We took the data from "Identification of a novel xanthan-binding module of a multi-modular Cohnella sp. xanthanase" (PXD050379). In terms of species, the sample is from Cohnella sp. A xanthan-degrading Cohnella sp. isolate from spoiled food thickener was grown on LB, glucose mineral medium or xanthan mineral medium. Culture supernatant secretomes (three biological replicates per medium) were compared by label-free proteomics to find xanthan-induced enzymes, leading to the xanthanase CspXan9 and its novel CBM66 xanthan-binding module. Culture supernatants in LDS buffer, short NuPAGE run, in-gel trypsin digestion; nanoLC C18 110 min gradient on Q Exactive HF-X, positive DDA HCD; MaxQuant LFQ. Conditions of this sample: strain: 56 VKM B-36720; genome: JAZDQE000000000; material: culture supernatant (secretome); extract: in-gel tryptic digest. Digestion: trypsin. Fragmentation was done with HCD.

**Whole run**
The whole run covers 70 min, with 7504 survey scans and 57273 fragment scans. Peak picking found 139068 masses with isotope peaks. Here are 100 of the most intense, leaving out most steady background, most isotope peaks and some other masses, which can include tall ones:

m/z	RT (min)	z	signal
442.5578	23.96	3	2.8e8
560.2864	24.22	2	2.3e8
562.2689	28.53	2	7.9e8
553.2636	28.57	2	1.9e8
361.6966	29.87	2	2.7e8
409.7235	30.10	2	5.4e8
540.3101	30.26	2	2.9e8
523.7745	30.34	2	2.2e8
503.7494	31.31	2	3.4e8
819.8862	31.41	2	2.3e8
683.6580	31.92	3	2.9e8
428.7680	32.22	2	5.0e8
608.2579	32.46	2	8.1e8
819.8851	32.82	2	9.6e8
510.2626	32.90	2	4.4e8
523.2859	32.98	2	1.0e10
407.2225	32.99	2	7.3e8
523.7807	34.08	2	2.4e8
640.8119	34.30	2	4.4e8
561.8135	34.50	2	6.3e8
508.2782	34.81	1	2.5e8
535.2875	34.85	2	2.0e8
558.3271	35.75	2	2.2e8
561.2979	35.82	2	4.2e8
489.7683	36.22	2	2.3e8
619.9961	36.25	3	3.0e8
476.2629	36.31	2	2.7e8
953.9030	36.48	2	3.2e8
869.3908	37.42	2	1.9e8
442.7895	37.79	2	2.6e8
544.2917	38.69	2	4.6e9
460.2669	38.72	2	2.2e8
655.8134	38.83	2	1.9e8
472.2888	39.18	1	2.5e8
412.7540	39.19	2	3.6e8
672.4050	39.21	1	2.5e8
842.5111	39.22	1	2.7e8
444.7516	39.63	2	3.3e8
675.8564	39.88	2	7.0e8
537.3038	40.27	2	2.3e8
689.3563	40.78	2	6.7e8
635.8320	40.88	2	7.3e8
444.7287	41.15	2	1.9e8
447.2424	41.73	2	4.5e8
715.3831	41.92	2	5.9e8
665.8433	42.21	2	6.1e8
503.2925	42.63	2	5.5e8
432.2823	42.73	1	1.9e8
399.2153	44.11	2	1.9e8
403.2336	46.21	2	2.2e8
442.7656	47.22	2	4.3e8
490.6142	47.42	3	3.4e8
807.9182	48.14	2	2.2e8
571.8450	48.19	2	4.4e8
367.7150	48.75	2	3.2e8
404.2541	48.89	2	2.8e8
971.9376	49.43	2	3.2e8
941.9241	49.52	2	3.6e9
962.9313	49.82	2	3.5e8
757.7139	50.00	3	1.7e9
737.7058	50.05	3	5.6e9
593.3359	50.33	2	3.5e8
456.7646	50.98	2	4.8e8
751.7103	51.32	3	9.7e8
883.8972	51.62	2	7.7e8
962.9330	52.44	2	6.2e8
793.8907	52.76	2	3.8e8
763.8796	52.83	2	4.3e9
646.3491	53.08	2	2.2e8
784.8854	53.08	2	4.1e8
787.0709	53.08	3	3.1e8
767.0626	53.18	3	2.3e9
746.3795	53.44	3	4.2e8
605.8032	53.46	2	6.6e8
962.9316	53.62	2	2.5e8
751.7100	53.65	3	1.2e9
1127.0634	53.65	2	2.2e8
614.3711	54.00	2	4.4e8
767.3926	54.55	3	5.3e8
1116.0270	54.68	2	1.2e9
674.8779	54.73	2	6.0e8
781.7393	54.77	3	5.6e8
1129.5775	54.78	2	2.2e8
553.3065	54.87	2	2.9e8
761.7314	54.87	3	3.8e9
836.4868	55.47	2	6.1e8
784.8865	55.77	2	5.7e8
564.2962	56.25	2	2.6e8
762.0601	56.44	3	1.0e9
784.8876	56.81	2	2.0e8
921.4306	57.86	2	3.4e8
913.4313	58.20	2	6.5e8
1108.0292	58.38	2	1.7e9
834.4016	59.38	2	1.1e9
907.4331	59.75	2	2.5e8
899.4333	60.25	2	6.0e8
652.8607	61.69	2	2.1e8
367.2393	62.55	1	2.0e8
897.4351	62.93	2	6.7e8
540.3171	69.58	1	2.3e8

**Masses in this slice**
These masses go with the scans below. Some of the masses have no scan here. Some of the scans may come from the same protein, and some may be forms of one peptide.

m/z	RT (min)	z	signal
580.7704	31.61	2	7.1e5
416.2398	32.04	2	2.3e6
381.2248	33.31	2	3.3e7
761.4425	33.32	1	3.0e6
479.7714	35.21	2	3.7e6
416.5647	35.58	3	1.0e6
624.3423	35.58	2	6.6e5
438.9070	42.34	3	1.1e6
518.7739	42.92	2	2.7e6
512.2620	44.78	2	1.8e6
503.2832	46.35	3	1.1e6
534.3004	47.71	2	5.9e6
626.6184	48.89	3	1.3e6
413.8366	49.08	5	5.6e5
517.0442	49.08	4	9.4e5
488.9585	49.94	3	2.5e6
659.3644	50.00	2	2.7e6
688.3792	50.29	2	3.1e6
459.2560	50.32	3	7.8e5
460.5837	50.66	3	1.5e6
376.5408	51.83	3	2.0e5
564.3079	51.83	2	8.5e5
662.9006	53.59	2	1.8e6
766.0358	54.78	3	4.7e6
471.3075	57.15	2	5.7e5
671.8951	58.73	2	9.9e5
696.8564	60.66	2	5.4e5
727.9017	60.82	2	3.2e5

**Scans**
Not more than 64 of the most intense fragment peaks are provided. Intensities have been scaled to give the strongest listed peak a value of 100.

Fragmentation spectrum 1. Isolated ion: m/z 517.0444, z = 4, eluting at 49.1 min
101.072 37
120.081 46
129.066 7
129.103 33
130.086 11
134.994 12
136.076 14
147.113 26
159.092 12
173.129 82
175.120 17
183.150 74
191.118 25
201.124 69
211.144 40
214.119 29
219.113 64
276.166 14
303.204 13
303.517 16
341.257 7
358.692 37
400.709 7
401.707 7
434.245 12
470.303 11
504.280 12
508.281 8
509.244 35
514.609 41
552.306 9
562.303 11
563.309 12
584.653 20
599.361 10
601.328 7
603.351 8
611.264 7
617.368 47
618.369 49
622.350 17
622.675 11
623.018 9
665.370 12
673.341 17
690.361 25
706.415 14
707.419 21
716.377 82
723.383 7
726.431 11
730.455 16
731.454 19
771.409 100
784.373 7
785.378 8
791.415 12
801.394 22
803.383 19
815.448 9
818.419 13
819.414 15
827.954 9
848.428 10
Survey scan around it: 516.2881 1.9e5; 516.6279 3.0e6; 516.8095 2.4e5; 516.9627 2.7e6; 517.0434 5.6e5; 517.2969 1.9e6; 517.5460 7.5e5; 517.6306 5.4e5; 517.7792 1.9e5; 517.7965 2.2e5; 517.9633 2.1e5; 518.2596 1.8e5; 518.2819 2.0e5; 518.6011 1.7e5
First choice: SLLPLPDKFHGLKDVETR
Reliability: high, 99%
Ion assignments:
101.072 37 ?
120.081 46 imm. F
129.066 7 ?
129.103 33 ?
130.086 11 ?
134.994 12 ?
136.076 14 ?
147.113 26 ?
159.092 12 ?
173.129 82 a2
175.120 17 y1
183.150 74 ?
191.118 25 ?
201.124 69 b2
211.144 40 ?
214.119 29 ?
219.113 64 ?
276.166 14 y2
303.204 13 ?
303.517 16 ?
341.257 7 ?
358.692 37 ?
400.709 7 ?
401.707 7 ?
434.245 12 ?
470.303 11 ?
504.280 12 y4
508.281 8 ?
509.244 35 ?
514.609 41 y13 3+
552.306 9 y14 3+
562.303 11 ?
563.309 12 ?
584.653 20 y15 3+
599.361 10 ?
601.328 7 y10 2+
603.351 8 ?
611.264 7 ?
617.368 47 ?
618.369 49 ?
622.350 17 y16 3+
622.675 11 ?
623.018 9 ?
665.370 12 y11 2+
673.341 17 ?
690.361 25 ?
706.415 14 ?
707.419 21 ?
716.377 82 ?
723.383 7 ?
726.431 11 ?
730.455 16 ?
731.454 19 ?
771.409 100 y13 2+
784.373 7 ?
785.378 8 ?
791.415 12 ?
801.394 22 ?
803.383 19 ?
815.448 9 ?
818.419 13 ?
819.414 15 ?
827.954 9 y14 2+
848.428 10 ?

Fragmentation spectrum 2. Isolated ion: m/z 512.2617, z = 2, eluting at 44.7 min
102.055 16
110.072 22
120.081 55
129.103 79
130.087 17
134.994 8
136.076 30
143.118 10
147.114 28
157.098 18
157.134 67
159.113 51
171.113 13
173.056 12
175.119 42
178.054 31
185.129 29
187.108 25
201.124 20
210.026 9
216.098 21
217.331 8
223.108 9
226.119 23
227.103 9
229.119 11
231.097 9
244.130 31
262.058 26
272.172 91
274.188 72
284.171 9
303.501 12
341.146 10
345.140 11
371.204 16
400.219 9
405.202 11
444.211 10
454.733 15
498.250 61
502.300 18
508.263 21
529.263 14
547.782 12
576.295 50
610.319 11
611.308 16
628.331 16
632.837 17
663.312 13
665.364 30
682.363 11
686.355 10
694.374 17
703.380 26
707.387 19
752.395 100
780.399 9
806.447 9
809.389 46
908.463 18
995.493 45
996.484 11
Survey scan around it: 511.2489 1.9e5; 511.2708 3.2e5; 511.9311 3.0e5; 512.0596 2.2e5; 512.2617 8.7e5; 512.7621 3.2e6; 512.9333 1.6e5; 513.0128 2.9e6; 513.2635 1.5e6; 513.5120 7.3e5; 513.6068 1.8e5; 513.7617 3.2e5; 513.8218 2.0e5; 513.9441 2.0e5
First choice: N[Deamidated]GVSYIDVR
Reliability: high, 98%
Ion assignments:
102.055 16 ?
110.072 22 ?
120.081 55 ?
129.103 79 ?
130.087 17 ?
134.994 8 ?
136.076 30 imm. Y
143.118 10 ?
147.114 28 ?
157.098 18 ?
157.134 67 ?
159.113 51 ?
171.113 13 ?
173.056 12 b2
175.119 42 y1
178.054 31 ?
185.129 29 ?
187.108 25 ?
201.124 20 ?
210.026 9 ?
216.098 21 ?
217.331 8 ?
223.108 9 ?
226.119 23 ?
227.103 9 ?
229.119 11 ?
231.097 9 ?
244.130 31 a3
262.058 26 ?
272.172 91 ?
274.188 72 y2
284.171 9 ?
303.501 12 ?
341.146 10 b4-H2O
345.140 11 ?
371.204 16 y3-H2O
400.219 9 ?
405.202 11 ?
444.211 10 ?
454.733 15 ?
498.250 61 ?
502.300 18 y4
508.263 21 ?
529.263 14 ?
547.782 12 ?
576.295 50 ?
610.319 11 ?
611.308 16 ?
628.331 16 ?
632.837 17 ?
663.312 13 ?
665.364 30 y5
682.363 11 ?
686.355 10 ?
694.374 17 ?
703.380 26 ?
707.387 19 ?
752.395 100 y6
780.399 9 ?
806.447 9 ?
809.389 46 ?
908.463 18 ?
995.493 45 ?
996.484 11 ?

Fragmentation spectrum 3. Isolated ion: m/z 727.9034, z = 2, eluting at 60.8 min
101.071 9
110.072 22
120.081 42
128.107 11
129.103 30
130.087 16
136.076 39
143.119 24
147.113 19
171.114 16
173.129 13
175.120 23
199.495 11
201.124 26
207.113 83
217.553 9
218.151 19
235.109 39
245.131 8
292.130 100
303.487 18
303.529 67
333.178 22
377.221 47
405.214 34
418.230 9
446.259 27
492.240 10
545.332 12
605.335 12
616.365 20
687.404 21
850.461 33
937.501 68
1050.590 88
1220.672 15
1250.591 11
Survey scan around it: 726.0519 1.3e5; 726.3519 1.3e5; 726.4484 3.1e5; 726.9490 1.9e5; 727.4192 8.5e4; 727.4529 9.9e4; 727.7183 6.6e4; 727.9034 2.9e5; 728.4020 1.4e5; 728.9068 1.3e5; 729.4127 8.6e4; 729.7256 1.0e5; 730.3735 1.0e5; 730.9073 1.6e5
First choice: SFGILSYAAVIDAK
Reliability: high, 99%
Ion assignments:
101.071 9 ?
110.072 22 ?
120.081 42 imm. F
128.107 11 ?
129.103 30 y1-H2O
130.087 16 y1-NH3
136.076 39 imm. Y
143.119 24 int. GI-CO
147.113 19 y1
171.114 16 int. GI
173.129 13 ?
175.120 23 ?
199.495 11 ?
201.124 26 y2-NH3
207.113 83 a2
217.553 9 ?
218.151 19 y2
235.109 39 b2
245.131 8 ?
292.130 100 b3
303.487 18 ?
303.529 67 ?
333.178 22 y3
377.221 47 a4
405.214 34 b4
418.230 9 ?
446.259 27 y4
492.240 10 ?
545.332 12 y5
605.335 12 b6
616.365 20 y6
687.404 21 y7
850.461 33 y8
937.501 68 y9
1050.590 88 y10
1220.672 15 y12
1250.591 11 ?

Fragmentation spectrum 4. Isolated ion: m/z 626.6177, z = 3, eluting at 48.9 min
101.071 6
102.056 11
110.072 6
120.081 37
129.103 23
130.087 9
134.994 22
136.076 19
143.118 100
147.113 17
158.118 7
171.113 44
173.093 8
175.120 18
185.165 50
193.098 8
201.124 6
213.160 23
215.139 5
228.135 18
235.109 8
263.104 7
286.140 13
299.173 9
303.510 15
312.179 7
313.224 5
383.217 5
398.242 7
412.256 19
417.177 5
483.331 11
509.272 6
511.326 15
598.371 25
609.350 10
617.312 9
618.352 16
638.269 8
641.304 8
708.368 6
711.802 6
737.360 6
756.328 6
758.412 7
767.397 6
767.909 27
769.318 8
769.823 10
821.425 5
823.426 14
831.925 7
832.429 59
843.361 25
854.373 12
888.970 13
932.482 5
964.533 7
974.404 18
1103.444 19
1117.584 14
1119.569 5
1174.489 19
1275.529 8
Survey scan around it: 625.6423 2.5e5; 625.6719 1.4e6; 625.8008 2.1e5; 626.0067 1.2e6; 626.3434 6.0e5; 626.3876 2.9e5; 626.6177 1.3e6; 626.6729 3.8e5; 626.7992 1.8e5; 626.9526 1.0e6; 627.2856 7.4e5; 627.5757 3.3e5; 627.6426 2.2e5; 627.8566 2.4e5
First choice: unidentified

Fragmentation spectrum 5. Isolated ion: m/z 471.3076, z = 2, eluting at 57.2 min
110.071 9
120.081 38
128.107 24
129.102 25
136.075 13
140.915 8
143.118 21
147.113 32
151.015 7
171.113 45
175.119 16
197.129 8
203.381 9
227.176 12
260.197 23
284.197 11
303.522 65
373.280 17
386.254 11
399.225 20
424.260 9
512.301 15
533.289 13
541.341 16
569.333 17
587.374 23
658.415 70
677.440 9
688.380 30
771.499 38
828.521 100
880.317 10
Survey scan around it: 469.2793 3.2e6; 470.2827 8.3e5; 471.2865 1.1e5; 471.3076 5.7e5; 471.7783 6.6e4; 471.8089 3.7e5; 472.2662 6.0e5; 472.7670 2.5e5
First choice: LGLADVLIK
Reliability: high, 99%
Ion assignments:
110.071 9 ?
120.081 38 ?
128.107 24 ?
129.102 25 y1-H2O
136.075 13 ?
140.915 8 ?
143.118 21 a2
147.113 32 y1
151.015 7 ?
171.113 45 b2
175.119 16 ?
197.129 8 ?
203.381 9 ?
227.176 12 int. LI
260.197 23 y2
284.197 11 b3
303.522 65 ?
373.280 17 y3
386.254 11 y7 2+
399.225 20 int. LADV
424.260 9 ?
512.301 15 ?
533.289 13 ?
541.341 16 ?
569.333 17 b6
587.374 23 y5
658.415 70 y6
677.440 9 ?
688.380 30 ?
771.499 38 y7
828.521 100 y8
880.317 10 ?

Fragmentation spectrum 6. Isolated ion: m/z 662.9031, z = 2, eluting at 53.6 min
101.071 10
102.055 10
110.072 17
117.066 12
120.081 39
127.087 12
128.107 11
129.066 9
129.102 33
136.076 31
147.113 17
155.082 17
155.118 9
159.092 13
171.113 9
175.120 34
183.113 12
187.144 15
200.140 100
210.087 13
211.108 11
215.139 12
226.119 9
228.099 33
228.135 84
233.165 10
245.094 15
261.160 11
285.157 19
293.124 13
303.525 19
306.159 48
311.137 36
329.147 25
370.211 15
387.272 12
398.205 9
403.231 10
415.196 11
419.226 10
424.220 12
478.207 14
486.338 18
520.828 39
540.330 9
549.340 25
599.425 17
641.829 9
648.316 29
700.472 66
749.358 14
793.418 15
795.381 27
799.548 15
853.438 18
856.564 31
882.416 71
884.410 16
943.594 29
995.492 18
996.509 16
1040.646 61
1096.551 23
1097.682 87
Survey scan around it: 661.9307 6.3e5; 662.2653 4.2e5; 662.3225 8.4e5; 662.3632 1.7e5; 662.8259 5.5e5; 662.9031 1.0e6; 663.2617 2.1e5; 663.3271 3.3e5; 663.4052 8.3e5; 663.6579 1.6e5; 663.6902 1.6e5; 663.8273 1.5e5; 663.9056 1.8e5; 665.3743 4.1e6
First choice: NLGPSGVTIVIVR
Reliability: high, 99%
Ion assignments:
101.071 10 ?
102.055 10 ?
110.072 17 ?
117.066 12 ?
120.081 39 ?
127.087 12 int. GP-CO
128.107 11 ?
129.066 9 ?
129.102 33 ?
136.076 31 ?
147.113 17 ?
155.082 17 int. GP
155.118 9 ?
159.092 13 ?
171.113 9 int. LG
175.120 34 y1
183.113 12 ?
187.144 15 int. TI-CO
200.140 100 a2
210.087 13 ?
211.108 11 b2-NH3
215.139 12 int. TI
226.119 9 ?
228.099 33 ?
228.135 84 b2
233.165 10 ?
245.094 15 ?
261.160 11 ?
285.157 19 b3
293.124 13 ?
303.525 19 ?
306.159 48 ?
311.137 36 ?
329.147 25 ?
370.211 15 ?
387.272 12 y3
398.205 9 ?
403.231 10 ?
415.196 11 ?
419.226 10 ?
424.220 12 ?
478.207 14 ?
486.338 18 y4
520.828 39 y10 2+
540.330 9 y11-H2O 2+
549.340 25 y11 2+
599.425 17 y5
641.829 9 ?
648.316 29 ?
700.472 66 y6
749.358 14 ?
793.418 15 ?
795.381 27 ?
799.548 15 y7
853.438 18 ?
856.564 31 y8
882.416 71 ?
884.410 16 ?
943.594 29 y9
995.492 18 ?
996.509 16 ?
1040.646 61 y10
1096.551 23 ?
1097.682 87 y11

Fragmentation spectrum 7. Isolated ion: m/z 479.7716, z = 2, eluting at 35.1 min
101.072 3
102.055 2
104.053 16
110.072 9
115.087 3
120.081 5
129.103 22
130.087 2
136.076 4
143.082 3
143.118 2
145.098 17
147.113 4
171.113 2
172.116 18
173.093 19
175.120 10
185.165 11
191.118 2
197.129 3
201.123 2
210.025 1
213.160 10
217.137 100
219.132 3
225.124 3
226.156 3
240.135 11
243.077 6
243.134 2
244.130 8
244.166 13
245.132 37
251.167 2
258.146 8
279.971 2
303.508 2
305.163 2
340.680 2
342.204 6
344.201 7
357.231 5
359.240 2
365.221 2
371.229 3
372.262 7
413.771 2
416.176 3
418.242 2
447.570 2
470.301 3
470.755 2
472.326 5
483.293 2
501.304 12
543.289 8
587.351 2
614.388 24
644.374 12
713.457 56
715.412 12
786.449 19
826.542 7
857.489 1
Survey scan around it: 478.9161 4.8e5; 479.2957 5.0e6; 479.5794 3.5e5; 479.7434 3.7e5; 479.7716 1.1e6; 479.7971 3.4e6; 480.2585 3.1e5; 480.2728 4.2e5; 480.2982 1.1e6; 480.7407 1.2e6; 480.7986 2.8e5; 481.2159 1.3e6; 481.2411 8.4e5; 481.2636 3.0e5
First choice: TAAAGDILAR
Reliability: high, 99%
Ion assignments:
101.072 3 ?
102.055 2 ?
104.053 16 ?
110.072 9 ?
115.087 3 ?
120.081 5 ?
129.103 22 ?
130.087 2 ?
136.076 4 ?
143.082 3 ?
143.118 2 ?
145.098 17 a2
147.113 4 ?
171.113 2 ?
172.116 18 ?
173.093 19 b2
175.120 10 y1
185.165 11 ?
191.118 2 ?
197.129 3 ?
201.123 2 ?
210.025 1 ?
213.160 10 ?
217.137 100 ?
219.132 3 ?
225.124 3 ?
226.156 3 ?
240.135 11 ?
243.077 6 ?
243.134 2 ?
244.130 8 b3
244.166 13 ?
245.132 37 ?
251.167 2 ?
258.146 8 ?
279.971 2 ?
303.508 2 ?
305.163 2 ?
340.680 2 ?
342.204 6 ?
344.201 7 ?
357.231 5 ?
359.240 2 y3
365.221 2 ?
371.229 3 ?
372.262 7 ?
413.771 2 ?
416.176 3 ?
418.242 2 ?
447.570 2 ?
470.301 3 ?
470.755 2 ?
472.326 5 y4
483.293 2 ?
501.304 12 ?
543.289 8 ?
587.351 2 y5
614.388 24 ?
644.374 12 y6
713.457 56 ?
715.412 12 y7
786.449 19 y8
826.542 7 ?
857.489 1 y9
Further peaks fit a co-eluting peptide: MIVIEKPK (2+, m/z 479.29): 147.113 is y1; 244.166 is y2; 245.132 is b2; 344.201 is b3; 372.262 is y3; 501.304 is y4; 614.388 is y5; 713.457 is y6; 826.542 is y7

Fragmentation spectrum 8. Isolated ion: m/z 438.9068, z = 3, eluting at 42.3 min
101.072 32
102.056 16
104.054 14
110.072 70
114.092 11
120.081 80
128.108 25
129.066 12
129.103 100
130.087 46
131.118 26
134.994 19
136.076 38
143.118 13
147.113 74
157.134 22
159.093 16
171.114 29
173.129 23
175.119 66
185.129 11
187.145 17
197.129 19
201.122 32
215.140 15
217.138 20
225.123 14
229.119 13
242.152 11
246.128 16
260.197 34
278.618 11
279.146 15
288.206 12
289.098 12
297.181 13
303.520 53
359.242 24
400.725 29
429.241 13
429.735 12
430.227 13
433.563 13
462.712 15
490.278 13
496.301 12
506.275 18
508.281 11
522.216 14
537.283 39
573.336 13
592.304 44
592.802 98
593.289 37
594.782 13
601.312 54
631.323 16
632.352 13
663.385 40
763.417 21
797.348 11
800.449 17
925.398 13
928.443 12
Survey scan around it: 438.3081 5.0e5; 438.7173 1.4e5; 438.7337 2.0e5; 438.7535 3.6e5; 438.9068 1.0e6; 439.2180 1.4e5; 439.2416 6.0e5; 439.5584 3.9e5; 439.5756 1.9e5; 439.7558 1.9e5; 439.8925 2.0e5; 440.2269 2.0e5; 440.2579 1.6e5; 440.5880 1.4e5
First choice: IQC[Carbamidomethyl]LHAGFQLK
Reliability: high, 99%
Ion assignments:
101.072 32 imm. Q
102.056 16 ?
104.054 14 ?
110.072 70 imm. H
114.092 11 ?
120.081 80 imm. F
128.108 25 ?
129.066 12 ?
129.103 100 y1-H2O
130.087 46 y1-NH3
131.118 26 ?
134.994 19 ?
136.076 38 ?
143.118 13 ?
147.113 74 y1
157.134 22 ?
159.093 16 ?
171.114 29 ?
173.129 23 ?
175.119 66 ?
185.129 11 ?
187.145 17 ?
197.129 19 ?
201.122 32 ?
215.140 15 ?
217.138 20 ?
225.123 14 b2-NH3
229.119 13 ?
242.152 11 b2
246.128 16 ?
260.197 34 y2
278.618 11 ?
279.146 15 ?
288.206 12 ?
289.098 12 ?
297.181 13 ?
303.520 53 ?
359.242 24 ?
400.725 29 y7 2+
429.241 13 ?
429.735 12 ?
430.227 13 ?
433.563 13 ?
462.712 15 ?
490.278 13 ?
496.301 12 ?
506.275 18 ?
508.281 11 ?
522.216 14 ?
537.283 39 y9 2+
573.336 13 ?
592.304 44 ?
592.802 98 y10-NH3 2+
593.289 37 ?
594.782 13 ?
601.312 54 y10 2+
631.323 16 ?
632.352 13 ?
663.385 40 y6
763.417 21 ?
797.348 11 ?
800.449 17 y7
925.398 13 ?
928.443 12 ?

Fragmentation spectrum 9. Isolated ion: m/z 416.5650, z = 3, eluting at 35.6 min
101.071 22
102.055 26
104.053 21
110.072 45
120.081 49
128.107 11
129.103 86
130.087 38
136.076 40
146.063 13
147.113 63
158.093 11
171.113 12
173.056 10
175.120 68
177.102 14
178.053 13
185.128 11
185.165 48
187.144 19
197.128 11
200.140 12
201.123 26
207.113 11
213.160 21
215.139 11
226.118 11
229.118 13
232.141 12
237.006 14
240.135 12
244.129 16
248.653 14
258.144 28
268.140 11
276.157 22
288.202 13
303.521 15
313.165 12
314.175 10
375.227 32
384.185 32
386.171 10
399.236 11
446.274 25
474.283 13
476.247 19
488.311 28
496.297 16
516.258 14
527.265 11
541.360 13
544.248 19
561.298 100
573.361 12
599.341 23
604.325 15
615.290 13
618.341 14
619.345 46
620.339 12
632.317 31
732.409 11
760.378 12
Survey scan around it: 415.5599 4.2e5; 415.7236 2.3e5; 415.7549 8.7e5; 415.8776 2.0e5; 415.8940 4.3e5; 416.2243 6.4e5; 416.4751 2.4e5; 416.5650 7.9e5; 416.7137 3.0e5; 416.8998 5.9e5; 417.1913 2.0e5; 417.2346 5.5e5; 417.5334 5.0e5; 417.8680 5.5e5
First choice: QRFEAQLVEK
Reliability: high, 99%
Ion assignments:
101.071 22 a1
102.055 26 imm. E
104.053 21 ?
110.072 45 ?
120.081 49 imm. F
128.107 11 ?
129.103 86 y1-H2O
130.087 38 y1-NH3
136.076 40 ?
146.063 13 ?
147.113 63 y1
158.093 11 ?
171.113 12 ?
173.056 10 ?
175.120 68 ?
177.102 14 ?
178.053 13 ?
185.128 11 ?
185.165 48 ?
187.144 19 ?
197.128 11 ?
200.140 12 ?
201.123 26 ?
207.113 11 ?
213.160 21 ?
215.139 11 ?
226.118 11 ?
229.118 13 ?
232.141 12 ?
237.006 14 ?
240.135 12 ?
244.129 16 ?
248.653 14 ?
258.144 28 y2-H2O
268.140 11 b2-NH3
276.157 22 y2
288.202 13 ?
303.521 15 ?
313.165 12 ?
314.175 10 ?
375.227 32 y3
384.185 32 ?
386.171 10 ?
399.236 11 ?
446.274 25 ?
474.283 13 ?
476.247 19 ?
488.311 28 y4
496.297 16 ?
516.258 14 ?
527.265 11 ?
541.360 13 ?
544.248 19 ?
561.298 100 ?
573.361 12 ?
599.341 23 y5-NH3
604.325 15 a5
615.290 13 b5-NH3
618.341 14 ?
619.345 46 ?
620.339 12 ?
632.317 31 b5
732.409 11 ?
760.378 12 b6

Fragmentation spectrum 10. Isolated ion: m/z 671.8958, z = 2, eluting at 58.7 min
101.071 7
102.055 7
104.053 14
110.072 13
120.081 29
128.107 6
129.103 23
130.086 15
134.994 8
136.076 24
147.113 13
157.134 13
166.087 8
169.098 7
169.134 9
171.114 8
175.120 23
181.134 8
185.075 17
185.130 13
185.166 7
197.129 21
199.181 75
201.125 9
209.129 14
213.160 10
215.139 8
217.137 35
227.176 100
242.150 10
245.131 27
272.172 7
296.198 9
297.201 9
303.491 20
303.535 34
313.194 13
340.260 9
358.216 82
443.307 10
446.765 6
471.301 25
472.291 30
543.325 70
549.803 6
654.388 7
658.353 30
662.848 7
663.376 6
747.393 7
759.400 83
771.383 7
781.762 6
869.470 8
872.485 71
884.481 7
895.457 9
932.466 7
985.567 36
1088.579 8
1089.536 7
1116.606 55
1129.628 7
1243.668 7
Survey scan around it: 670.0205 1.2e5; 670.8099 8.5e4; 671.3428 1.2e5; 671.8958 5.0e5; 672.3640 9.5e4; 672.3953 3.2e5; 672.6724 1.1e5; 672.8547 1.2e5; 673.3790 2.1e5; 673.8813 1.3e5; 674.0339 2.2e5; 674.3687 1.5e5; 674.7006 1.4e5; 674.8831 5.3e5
First choice: LIMLLTDAPSIR
Reliability: high, 99%
Ion assignments:
101.071 7 ?
102.055 7 ?
104.053 14 imm. M
110.072 13 ?
120.081 29 ?
128.107 6 ?
129.103 23 ?
130.086 15 ?
134.994 8 ?
136.076 24 ?
147.113 13 ?
157.134 13 ?
166.087 8 ?
169.098 7 int. AP
169.134 9 ?
171.114 8 ?
175.120 23 y1
181.134 8 ?
185.075 17 ?
185.130 13 ?
185.166 7 ?
197.129 21 int. LT-H2O
199.181 75 a2
201.125 9 int. SI
209.129 14 ?
213.160 10 ?
215.139 8 int. LT
217.137 35 int. IM-CO
227.176 100 b2
242.150 10 ?
245.131 27 int. IM
272.172 7 ?
296.198 9 ?
297.201 9 ?
303.491 20 ?
303.535 34 ?
313.194 13 ?
340.260 9 ?
358.216 82 b3
443.307 10 a4
446.765 6 ?
471.301 25 b4
472.291 30 y4
543.325 70 y5
549.803 6 y10-H2O 2+
654.388 7 ?
658.353 30 y6
662.848 7 ?
663.376 6 precursor-NH3 2+
747.393 7 ?
759.400 83 y7
771.383 7 ?
781.762 6 ?
869.470 8 ?
872.485 71 y8
884.481 7 ?
895.457 9 ?
932.466 7 ?
985.567 36 y9
1088.579 8 ?
1089.536 7 ?
1116.606 55 y10
1129.628 7 ?
1243.668 7 ?

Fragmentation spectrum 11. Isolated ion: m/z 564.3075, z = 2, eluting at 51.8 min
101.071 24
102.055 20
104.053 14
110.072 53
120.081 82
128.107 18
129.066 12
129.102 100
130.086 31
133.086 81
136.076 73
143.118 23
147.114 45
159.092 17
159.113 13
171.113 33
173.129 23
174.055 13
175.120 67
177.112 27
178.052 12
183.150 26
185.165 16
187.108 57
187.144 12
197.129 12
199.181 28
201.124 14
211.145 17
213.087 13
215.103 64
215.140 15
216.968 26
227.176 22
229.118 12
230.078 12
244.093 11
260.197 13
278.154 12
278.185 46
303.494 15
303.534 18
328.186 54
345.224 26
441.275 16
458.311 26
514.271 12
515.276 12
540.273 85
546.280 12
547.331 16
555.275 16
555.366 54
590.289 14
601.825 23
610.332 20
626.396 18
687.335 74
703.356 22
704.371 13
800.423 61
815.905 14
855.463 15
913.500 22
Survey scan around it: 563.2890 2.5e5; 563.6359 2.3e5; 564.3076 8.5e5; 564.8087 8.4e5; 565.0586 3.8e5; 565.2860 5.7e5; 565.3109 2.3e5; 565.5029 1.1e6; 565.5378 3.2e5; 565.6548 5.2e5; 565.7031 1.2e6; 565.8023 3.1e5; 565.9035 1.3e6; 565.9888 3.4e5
First choice: DVLLFPHMR
Reliability: high, 98%
Ion assignments:
101.071 24 ?
102.055 20 ?
104.053 14 imm. M
110.072 53 imm. H
120.081 82 imm. F
128.107 18 ?
129.066 12 ?
129.102 100 ?
130.086 31 ?
133.086 81 ?
136.076 73 ?
143.118 23 ?
147.114 45 ?
159.092 17 ?
159.113 13 ?
171.113 33 ?
173.129 23 ?
174.055 13 ?
175.120 67 y1
177.112 27 ?
178.052 12 ?
183.150 26 ?
185.165 16 ?
187.108 57 a2
187.144 12 ?
197.129 12 ?
199.181 28 ?
201.124 14 ?
211.145 17 ?
213.087 13 ?
215.103 64 b2
215.140 15 ?
216.968 26 ?
227.176 22 ?
229.118 12 ?
230.078 12 ?
244.093 11 ?
260.197 13 ?
278.154 12 ?
278.185 46 ?
303.494 15 ?
303.534 18 ?
328.186 54 b3
345.224 26 ?
441.275 16 b4
458.311 26 ?
514.271 12 ?
515.276 12 ?
540.273 85 y4
546.280 12 ?
547.331 16 ?
555.275 16 ?
555.366 54 ?
590.289 14 ?
601.825 23 ?
610.332 20 ?
626.396 18 ?
687.335 74 y5
703.356 22 ?
704.371 13 ?
800.423 61 y6
815.905 14 ?
855.463 15 ?
913.500 22 y7

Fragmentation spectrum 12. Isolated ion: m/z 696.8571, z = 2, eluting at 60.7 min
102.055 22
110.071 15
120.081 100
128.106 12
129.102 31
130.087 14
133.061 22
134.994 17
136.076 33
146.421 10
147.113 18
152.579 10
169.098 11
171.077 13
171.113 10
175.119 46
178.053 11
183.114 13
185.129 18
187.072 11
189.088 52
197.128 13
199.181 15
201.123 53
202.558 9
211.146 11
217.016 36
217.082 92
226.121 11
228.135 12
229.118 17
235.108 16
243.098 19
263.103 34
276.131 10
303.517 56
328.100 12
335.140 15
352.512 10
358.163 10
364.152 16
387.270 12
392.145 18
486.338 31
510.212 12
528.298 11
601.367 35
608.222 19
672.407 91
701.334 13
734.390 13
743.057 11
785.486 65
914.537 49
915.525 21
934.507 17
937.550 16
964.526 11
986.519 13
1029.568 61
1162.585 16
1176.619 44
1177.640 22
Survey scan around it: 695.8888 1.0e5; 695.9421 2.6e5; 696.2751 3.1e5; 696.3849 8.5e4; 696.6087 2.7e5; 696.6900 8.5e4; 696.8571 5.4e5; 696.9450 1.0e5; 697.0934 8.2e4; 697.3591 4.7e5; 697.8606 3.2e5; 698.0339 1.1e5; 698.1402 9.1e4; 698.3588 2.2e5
First choice: SEFDEIADVLVR
Reliability: high, 99%
Ion assignments:
102.055 22 imm. E
110.071 15 ?
120.081 100 imm. F
128.106 12 ?
129.102 31 ?
130.087 14 ?
133.061 22 ?
134.994 17 ?
136.076 33 ?
146.421 10 ?
147.113 18 ?
152.579 10 ?
169.098 11 ?
171.077 13 ?
171.113 10 ?
175.119 46 y1
178.053 11 ?
183.114 13 ?
185.129 18 int. IA
187.072 11 int. AD
189.088 52 a2
197.128 13 ?
199.181 15 ?
201.123 53 ?
202.558 9 ?
211.146 11 ?
217.016 36 ?
217.082 92 b2
226.121 11 ?
228.135 12 ?
229.118 17 ?
235.108 16 int. FD-CO
243.098 19 ?
263.103 34 int. FD
276.131 10 ?
303.517 56 ?
328.100 12 ?
335.140 15 ?
352.512 10 ?
358.163 10 int. DEI
364.152 16 b3
387.270 12 y3
392.145 18 int. EFD
486.338 31 y4
510.212 12 ?
528.298 11 ?
601.367 35 y5
608.222 19 b5
672.407 91 y6
701.334 13 ?
734.390 13 ?
743.057 11 ?
785.486 65 y7
914.537 49 y8
915.525 21 ?
934.507 17 ?
937.550 16 ?
964.526 11 ?
986.519 13 ?
1029.568 61 y9
1162.585 16 ?
1176.619 44 y10
1177.640 22 ?

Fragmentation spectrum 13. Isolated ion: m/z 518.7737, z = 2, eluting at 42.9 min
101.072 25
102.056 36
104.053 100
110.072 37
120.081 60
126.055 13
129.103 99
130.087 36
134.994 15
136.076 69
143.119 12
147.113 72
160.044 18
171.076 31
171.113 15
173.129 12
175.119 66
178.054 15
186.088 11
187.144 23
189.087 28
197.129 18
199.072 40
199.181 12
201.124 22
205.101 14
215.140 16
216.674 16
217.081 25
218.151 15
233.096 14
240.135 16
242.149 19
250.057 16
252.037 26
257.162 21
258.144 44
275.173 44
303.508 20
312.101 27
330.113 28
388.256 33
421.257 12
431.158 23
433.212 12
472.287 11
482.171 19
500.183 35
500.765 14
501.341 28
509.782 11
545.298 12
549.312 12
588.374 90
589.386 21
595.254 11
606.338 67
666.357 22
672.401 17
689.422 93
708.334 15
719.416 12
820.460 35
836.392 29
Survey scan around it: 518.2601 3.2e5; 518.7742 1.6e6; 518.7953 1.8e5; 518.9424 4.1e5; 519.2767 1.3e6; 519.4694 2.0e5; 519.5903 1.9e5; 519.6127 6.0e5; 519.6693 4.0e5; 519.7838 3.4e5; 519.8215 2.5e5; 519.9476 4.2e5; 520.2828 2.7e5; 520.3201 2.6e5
First choice: ESMTSLIQK
Reliability: high, 99%
Ion assignments:
101.072 25 imm. Q
102.056 36 a1
104.053 100 imm. M
110.072 37 ?
120.081 60 ?
126.055 13 ?
129.103 99 y1-H2O
130.087 36 y1-NH3
134.994 15 ?
136.076 69 ?
143.119 12 ?
147.113 72 y1
160.044 18 ?
171.076 31 ?
171.113 15 ?
173.129 12 int. SL-CO
175.119 66 ?
178.054 15 ?
186.088 11 ?
187.144 23 ?
189.087 28 a2
197.129 18 ?
199.072 40 b2-H2O
199.181 12 ?
201.124 22 int. SL
205.101 14 int. MT-CO
215.140 16 ?
216.674 16 ?
217.081 25 b2
218.151 15 ?
233.096 14 int. MT
240.135 16 ?
242.149 19 int. IQ
250.057 16 ?
252.037 26 ?
257.162 21 y2-H2O
258.144 44 y2-NH3
275.173 44 y2
303.508 20 ?
312.101 27 ?
330.113 28 b3-H2O
388.256 33 y3
421.257 12 ?
431.158 23 b4-H2O
433.212 12 int. MTSL
472.287 11 ?
482.171 19 ?
500.183 35 ?
500.765 14 ?
501.341 28 y4
509.782 11 ?
545.298 12 ?
549.312 12 ?
588.374 90 y5
589.386 21 ?
595.254 11 ?
606.338 67 ?
666.357 22 ?
672.401 17 y6-NH3
689.422 93 y6
708.334 15 ?
719.416 12 ?
820.460 35 y7
836.392 29 ?

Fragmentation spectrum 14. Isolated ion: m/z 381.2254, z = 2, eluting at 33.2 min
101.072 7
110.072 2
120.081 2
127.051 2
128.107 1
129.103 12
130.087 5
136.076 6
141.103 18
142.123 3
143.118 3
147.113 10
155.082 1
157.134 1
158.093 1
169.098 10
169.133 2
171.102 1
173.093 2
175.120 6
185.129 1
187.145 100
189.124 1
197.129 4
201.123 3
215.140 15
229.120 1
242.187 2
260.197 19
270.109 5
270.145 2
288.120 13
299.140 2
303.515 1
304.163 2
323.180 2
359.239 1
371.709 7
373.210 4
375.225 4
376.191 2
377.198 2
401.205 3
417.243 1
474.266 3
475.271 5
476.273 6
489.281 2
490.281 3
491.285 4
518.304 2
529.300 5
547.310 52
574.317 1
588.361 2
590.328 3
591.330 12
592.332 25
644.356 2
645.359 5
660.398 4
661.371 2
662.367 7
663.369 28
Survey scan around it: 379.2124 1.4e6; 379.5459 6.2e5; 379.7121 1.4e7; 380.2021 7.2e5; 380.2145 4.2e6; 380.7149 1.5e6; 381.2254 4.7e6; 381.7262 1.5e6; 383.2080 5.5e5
First choice: TLATDIK
Reliability: high, 99%
Ion assignments:
101.072 7 ?
110.072 2 ?
120.081 2 ?
127.051 2 ?
128.107 1 ?
129.103 12 y1-H2O
130.087 5 y1-NH3
136.076 6 ?
141.103 18 ?
142.123 3 ?
143.118 3 ?
147.113 10 y1
155.082 1 int. AT-H2O
157.134 1 int. LA-CO
158.093 1 ?
169.098 10 ?
169.133 2 ?
171.102 1 ?
173.093 2 int. AT
175.120 6 ?
185.129 1 int. LA
187.145 100 a2
189.124 1 ?
197.129 4 b2-H2O
201.123 3 int. DI-CO
215.140 15 b2
229.120 1 int. DI
242.187 2 y2-H2O
260.197 19 y2
270.109 5 int. ATD-H2O
270.145 2 ?
288.120 13 int. ATD
299.140 2 ?
303.515 1 ?
304.163 2 ?
323.180 2 ?
359.239 1 ?
371.709 7 ?
373.210 4 ?
375.225 4 y3
376.191 2 ?
377.198 2 ?
401.205 3 int. LATD
417.243 1 ?
474.266 3 ?
475.271 5 ?
476.273 6 y4
489.281 2 ?
490.281 3 ?
491.285 4 ?
518.304 2 ?
529.300 5 y5-H2O
547.310 52 y5
574.317 1 ?
588.361 2 ?
590.328 3 ?
591.330 12 ?
592.332 25 ?
644.356 2 ?
645.359 5 ?
660.398 4 y6
661.371 2 ?
662.367 7 ?
663.369 28 ?

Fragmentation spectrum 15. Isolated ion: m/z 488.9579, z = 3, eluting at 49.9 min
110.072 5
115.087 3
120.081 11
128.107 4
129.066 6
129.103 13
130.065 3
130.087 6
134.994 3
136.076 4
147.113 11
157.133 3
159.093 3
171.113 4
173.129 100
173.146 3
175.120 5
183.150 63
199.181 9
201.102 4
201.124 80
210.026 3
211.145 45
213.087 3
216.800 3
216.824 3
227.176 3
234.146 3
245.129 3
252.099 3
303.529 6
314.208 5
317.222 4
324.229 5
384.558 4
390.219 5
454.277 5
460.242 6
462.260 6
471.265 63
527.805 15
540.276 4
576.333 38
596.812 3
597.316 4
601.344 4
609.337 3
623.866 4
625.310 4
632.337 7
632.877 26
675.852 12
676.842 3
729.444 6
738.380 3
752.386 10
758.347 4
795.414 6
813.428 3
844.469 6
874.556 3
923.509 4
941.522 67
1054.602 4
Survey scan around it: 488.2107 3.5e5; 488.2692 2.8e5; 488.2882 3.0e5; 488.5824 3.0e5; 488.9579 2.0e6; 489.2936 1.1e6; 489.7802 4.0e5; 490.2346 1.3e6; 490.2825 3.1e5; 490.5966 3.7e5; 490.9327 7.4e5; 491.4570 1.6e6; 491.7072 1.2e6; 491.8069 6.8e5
Compared with scan 1, the neutral mass is about 600.30 Da lighter. The peaks in common include that scan's b2. Shifted by that mass, divided by the ion's charge: that scan's y13 2+ to 471.265 (y8 2+ here), y14 2+ to 527.805 (y9 2+ here), y15 3+ to 384.558 (y10 3+ here).
First choice: SLLPLPDKFHGLK
Reliability: high, 99%
Ion assignments:
110.072 5 imm. H
115.087 3 ?
120.081 11 imm. F
128.107 4 ?
129.066 6 ?
129.103 13 y1-H2O
130.065 3 ?
130.087 6 y1-NH3
134.994 3 ?
136.076 4 ?
147.113 11 y1
157.133 3 ?
159.093 3 ?
171.113 4 int. GL
173.129 100 a2
173.146 3 ?
175.120 5 ?
183.150 63 int. LP-CO
199.181 9 int. LL-CO
201.102 4 ?
201.124 80 b2
210.026 3 ?
211.145 45 int. LP
213.087 3 int. PD
216.800 3 ?
216.824 3 ?
227.176 3 int. LL
234.146 3 ?
245.129 3 ?
252.099 3 ?
303.529 6 ?
314.208 5 b3
317.222 4 y3
324.229 5 int. LLP
384.558 4 y10 3+
390.219 5 ?
454.277 5 y4
460.242 6 ?
462.260 6 y8-H2O 2+
471.265 63 y8 2+
527.805 15 y9 2+
540.276 4 ?
576.333 38 y10 2+
596.812 3 ?
597.316 4 ?
601.344 4 y5
609.337 3 ?
623.866 4 y11-H2O 2+
625.310 4 int. PDKFH
632.337 7 ?
632.877 26 y11 2+
675.852 12 ?
676.842 3 ?
729.444 6 y6
738.380 3 ?
752.386 10 ?
758.347 4 ?
795.414 6 ?
813.428 3 ?
844.469 6 y7
874.556 3 ?
923.509 4 y8-H2O
941.522 67 y8
1054.602 4 y9

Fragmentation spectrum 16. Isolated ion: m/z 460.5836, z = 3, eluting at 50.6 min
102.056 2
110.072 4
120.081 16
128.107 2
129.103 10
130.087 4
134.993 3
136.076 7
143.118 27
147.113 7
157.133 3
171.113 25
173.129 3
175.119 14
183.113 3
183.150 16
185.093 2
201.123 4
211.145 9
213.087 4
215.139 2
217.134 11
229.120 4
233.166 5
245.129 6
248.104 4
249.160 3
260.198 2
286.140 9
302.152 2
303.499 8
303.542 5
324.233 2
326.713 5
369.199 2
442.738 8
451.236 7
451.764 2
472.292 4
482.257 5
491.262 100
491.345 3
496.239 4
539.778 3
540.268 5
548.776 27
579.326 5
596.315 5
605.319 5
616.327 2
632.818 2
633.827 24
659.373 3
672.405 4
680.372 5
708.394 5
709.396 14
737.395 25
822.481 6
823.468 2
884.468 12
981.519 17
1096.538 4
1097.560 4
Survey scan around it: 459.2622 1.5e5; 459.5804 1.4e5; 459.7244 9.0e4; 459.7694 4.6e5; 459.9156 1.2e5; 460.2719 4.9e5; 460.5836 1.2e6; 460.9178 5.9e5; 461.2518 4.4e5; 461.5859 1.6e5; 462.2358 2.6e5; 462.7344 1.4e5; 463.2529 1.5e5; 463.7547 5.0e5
First choice: unidentified

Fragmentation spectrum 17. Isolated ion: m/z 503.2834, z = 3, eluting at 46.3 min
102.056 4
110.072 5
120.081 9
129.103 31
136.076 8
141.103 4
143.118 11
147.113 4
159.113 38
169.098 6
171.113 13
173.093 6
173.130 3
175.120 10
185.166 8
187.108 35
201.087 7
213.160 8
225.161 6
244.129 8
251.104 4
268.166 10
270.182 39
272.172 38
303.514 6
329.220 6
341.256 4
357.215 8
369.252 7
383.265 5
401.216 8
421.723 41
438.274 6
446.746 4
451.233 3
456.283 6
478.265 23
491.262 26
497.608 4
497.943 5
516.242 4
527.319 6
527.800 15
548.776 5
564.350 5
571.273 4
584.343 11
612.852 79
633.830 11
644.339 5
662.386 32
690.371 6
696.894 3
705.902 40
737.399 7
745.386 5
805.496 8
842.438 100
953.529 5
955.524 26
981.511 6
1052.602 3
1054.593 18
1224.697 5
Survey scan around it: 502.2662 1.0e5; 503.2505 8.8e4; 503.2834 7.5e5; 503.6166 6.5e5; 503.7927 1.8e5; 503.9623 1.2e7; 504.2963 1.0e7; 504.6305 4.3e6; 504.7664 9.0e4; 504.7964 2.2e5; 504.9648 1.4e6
First choice: not identified

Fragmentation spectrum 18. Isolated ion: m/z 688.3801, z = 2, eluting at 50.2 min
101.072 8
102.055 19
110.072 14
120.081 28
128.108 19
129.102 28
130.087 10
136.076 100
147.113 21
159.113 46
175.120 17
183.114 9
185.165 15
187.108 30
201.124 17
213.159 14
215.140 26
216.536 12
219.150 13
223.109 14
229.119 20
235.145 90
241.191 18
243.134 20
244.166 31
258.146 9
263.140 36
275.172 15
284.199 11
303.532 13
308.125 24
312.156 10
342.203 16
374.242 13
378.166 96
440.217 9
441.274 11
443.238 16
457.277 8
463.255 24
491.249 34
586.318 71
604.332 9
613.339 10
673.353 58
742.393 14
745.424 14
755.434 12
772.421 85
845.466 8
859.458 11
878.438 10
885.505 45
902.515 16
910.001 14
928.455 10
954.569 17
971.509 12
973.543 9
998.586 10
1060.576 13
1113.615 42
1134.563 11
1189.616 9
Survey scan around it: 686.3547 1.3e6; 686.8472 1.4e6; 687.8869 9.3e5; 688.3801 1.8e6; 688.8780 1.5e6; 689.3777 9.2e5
First choice: YVDLIVSPDVQK
Reliability: high, 99%
Ion assignments:
101.072 8 imm. Q
102.055 19 ?
110.072 14 ?
120.081 28 ?
128.108 19 ?
129.102 28 y1-H2O
130.087 10 y1-NH3
136.076 100 imm. Y
147.113 21 y1
159.113 46 int. VS-CO
175.120 17 ?
183.114 9 ?
185.165 15 int. IV-CO
187.108 30 int. VS
201.124 17 int. DL-CO
213.159 14 int. IV
215.140 26 ?
216.536 12 ?
219.150 13 ?
223.109 14 ?
229.119 20 int. DL
235.145 90 a2
241.191 18 ?
243.134 20 ?
244.166 31 ?
258.146 9 y2-NH3
263.140 36 b2
275.172 15 y2
284.199 11 ?
303.532 13 ?
308.125 24 ?
312.156 10 int. PDV
342.203 16 int. DLI
374.242 13 y3
378.166 96 b3
440.217 9 int. PDVQ
441.274 11 int. VDLI
443.238 16 ?
457.277 8 ?
463.255 24 a4
491.249 34 b4
586.318 71 y5
604.332 9 b5
613.339 10 ?
673.353 58 y6
742.393 14 ?
745.424 14 ?
755.434 12 ?
772.421 85 y7
845.466 8 ?
859.458 11 ?
878.438 10 ?
885.505 45 y8
902.515 16 ?
910.001 14 ?
928.455 10 ?
954.569 17 ?
971.509 12 ?
973.543 9 ?
998.586 10 y9
1060.576 13 ?
1113.615 42 y10
1134.563 11 ?
1189.616 9 ?

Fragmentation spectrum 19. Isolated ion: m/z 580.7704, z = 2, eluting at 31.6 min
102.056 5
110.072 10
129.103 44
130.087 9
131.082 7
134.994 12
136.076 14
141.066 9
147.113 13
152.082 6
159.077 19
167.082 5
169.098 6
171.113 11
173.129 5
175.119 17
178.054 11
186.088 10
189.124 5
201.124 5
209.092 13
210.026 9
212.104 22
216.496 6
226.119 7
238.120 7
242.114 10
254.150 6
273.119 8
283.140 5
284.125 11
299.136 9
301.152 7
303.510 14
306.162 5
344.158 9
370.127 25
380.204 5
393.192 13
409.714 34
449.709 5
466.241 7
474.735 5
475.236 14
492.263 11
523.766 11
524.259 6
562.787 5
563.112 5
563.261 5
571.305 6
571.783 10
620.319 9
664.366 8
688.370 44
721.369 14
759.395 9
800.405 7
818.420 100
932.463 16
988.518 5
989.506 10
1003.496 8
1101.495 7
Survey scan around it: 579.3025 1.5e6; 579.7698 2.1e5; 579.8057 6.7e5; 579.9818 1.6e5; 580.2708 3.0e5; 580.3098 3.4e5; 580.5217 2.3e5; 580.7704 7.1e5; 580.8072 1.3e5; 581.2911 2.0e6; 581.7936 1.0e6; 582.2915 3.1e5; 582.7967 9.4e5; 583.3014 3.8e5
First choice: unknown

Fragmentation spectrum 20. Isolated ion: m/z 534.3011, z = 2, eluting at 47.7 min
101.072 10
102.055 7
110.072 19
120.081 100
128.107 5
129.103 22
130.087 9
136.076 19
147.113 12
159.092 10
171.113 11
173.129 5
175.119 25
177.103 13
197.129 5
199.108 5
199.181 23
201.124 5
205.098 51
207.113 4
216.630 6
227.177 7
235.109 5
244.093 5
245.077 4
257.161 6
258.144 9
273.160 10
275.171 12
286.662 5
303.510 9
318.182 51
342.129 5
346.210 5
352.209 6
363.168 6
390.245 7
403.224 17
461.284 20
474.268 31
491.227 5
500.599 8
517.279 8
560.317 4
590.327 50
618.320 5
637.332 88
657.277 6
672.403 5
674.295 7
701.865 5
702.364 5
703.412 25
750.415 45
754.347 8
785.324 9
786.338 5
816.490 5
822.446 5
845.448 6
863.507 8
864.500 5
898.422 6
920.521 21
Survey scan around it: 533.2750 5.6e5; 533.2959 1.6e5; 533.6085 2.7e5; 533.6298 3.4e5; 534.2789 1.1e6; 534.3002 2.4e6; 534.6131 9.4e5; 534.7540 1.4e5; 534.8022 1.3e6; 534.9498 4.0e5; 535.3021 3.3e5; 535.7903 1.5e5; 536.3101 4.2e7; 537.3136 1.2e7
First choice: FGLIYAGAQK
Reliability: high, 99%
Ion assignments:
101.072 10 imm. Q
102.055 7 ?
110.072 19 ?
120.081 100 imm. F
128.107 5 ?
129.103 22 y1-H2O
130.087 9 y1-NH3
136.076 19 imm. Y
147.113 12 y1
159.092 10 ?
171.113 11 int. GL
173.129 5 ?
175.119 25 ?
177.103 13 a2
197.129 5 ?
199.108 5 ?
199.181 23 int. LI-CO
201.124 5 ?
205.098 51 b2
207.113 4 int. YA-CO
216.630 6 ?
227.177 7 int. LI
235.109 5 int. YA
244.093 5 ?
245.077 4 ?
257.161 6 y2-H2O
258.144 9 y2-NH3
273.160 10 ?
275.171 12 y2
286.662 5 ?
303.510 9 ?
318.182 51 b3
342.129 5 ?
346.210 5 y3
352.209 6 ?
363.168 6 int. YAGA
390.245 7 ?
403.224 17 ?
461.284 20 ?
474.268 31 y5
491.227 5 ?
500.599 8 ?
517.279 8 ?
560.317 4 ?
590.327 50 ?
618.320 5 ?
637.332 88 y6
657.277 6 ?
672.403 5 ?
674.295 7 ?
701.865 5 ?
702.364 5 ?
703.412 25 ?
750.415 45 y7
754.347 8 ?
785.324 9 ?
786.338 5 ?
816.490 5 ?
822.446 5 ?
845.448 6 ?
863.507 8 y8
864.500 5 ?
898.422 6 ?
920.521 21 y9

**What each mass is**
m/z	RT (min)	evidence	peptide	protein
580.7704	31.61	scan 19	unknown	-
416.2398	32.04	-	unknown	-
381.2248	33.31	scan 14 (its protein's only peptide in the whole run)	TLATDIK	Extracellular solute-binding protein (A0ABT6TK42) (rests on one peptide)
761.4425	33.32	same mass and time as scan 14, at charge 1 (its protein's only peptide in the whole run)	TLATDIK	Extracellular solute-binding protein (A0ABT6TK42) (rests on one peptide)
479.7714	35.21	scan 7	TAAAGDILAR	lysS
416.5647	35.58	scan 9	QRFEAQLVEK	lysS
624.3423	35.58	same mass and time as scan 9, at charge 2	QRFEAQLVEK	lysS
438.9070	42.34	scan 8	IQC[Carbamidomethyl]LHAGFQLK	mcsB
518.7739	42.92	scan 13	ESMTSLIQK	lysS
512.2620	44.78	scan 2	N[Deamidated]GVSYIDVR	S41 family peptidase (A0ABT6TI21)
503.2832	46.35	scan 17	unknown	-
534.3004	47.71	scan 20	FGLIYAGAQK	serC
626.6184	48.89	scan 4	unknown	-
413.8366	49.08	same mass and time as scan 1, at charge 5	SLLPLPDKFHGLKDVETR	lysS
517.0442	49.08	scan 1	SLLPLPDKFHGLKDVETR	lysS
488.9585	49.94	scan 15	SLLPLPDKFHGLK	lysS
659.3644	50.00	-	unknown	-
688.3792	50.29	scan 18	YVDLIVSPDVQK	lysS
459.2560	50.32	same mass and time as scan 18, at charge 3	YVDLIVSPDVQK	lysS
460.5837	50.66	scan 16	unknown	-
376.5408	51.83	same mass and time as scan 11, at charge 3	DVLLFPHMR	lysS
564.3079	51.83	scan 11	DVLLFPHMR	lysS
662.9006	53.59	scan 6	NLGPSGVTIVIVR	serC
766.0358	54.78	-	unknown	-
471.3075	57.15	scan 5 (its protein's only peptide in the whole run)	LGLADVLIK	ABC transporter ATP-binding protein (A0ABT6TGG3) (rests on one peptide)
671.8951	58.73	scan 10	LIMLLTDAPSIR	lysS
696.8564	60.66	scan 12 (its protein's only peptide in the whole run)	SEFDEIADVLVR	Helix-turn-helix domain-containing protein (A0ABT6TII0) (rests on one peptide)
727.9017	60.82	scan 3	SFGILSYAAVIDAK	mcsB

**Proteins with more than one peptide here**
- Scans 1, 7, 9, 10, 11, 13, 15 and 18: 8 peptides of Lysine--tRNA ligase (lysS, A0ABT6TR65, Cohnella hashimotonis). These scans cover residues 47-56, 152-169, 174-185, 330-338, 440-449 and 484-504 of its 506 residues.
- Scans 3 and 8: 2 peptides of Protein-arginine kinase (mcsB, A0ABT6T911, Cohnella hashimotonis). These scans cover residues 127-137 and 274-287 of its 354 residues.
- Scans 6 and 20: 2 peptides of Phosphoserine aminotransferase (serC, A0ABT6TDC8, Cohnella hashimotonis). These scans cover residues 188-210 of its 362 residues.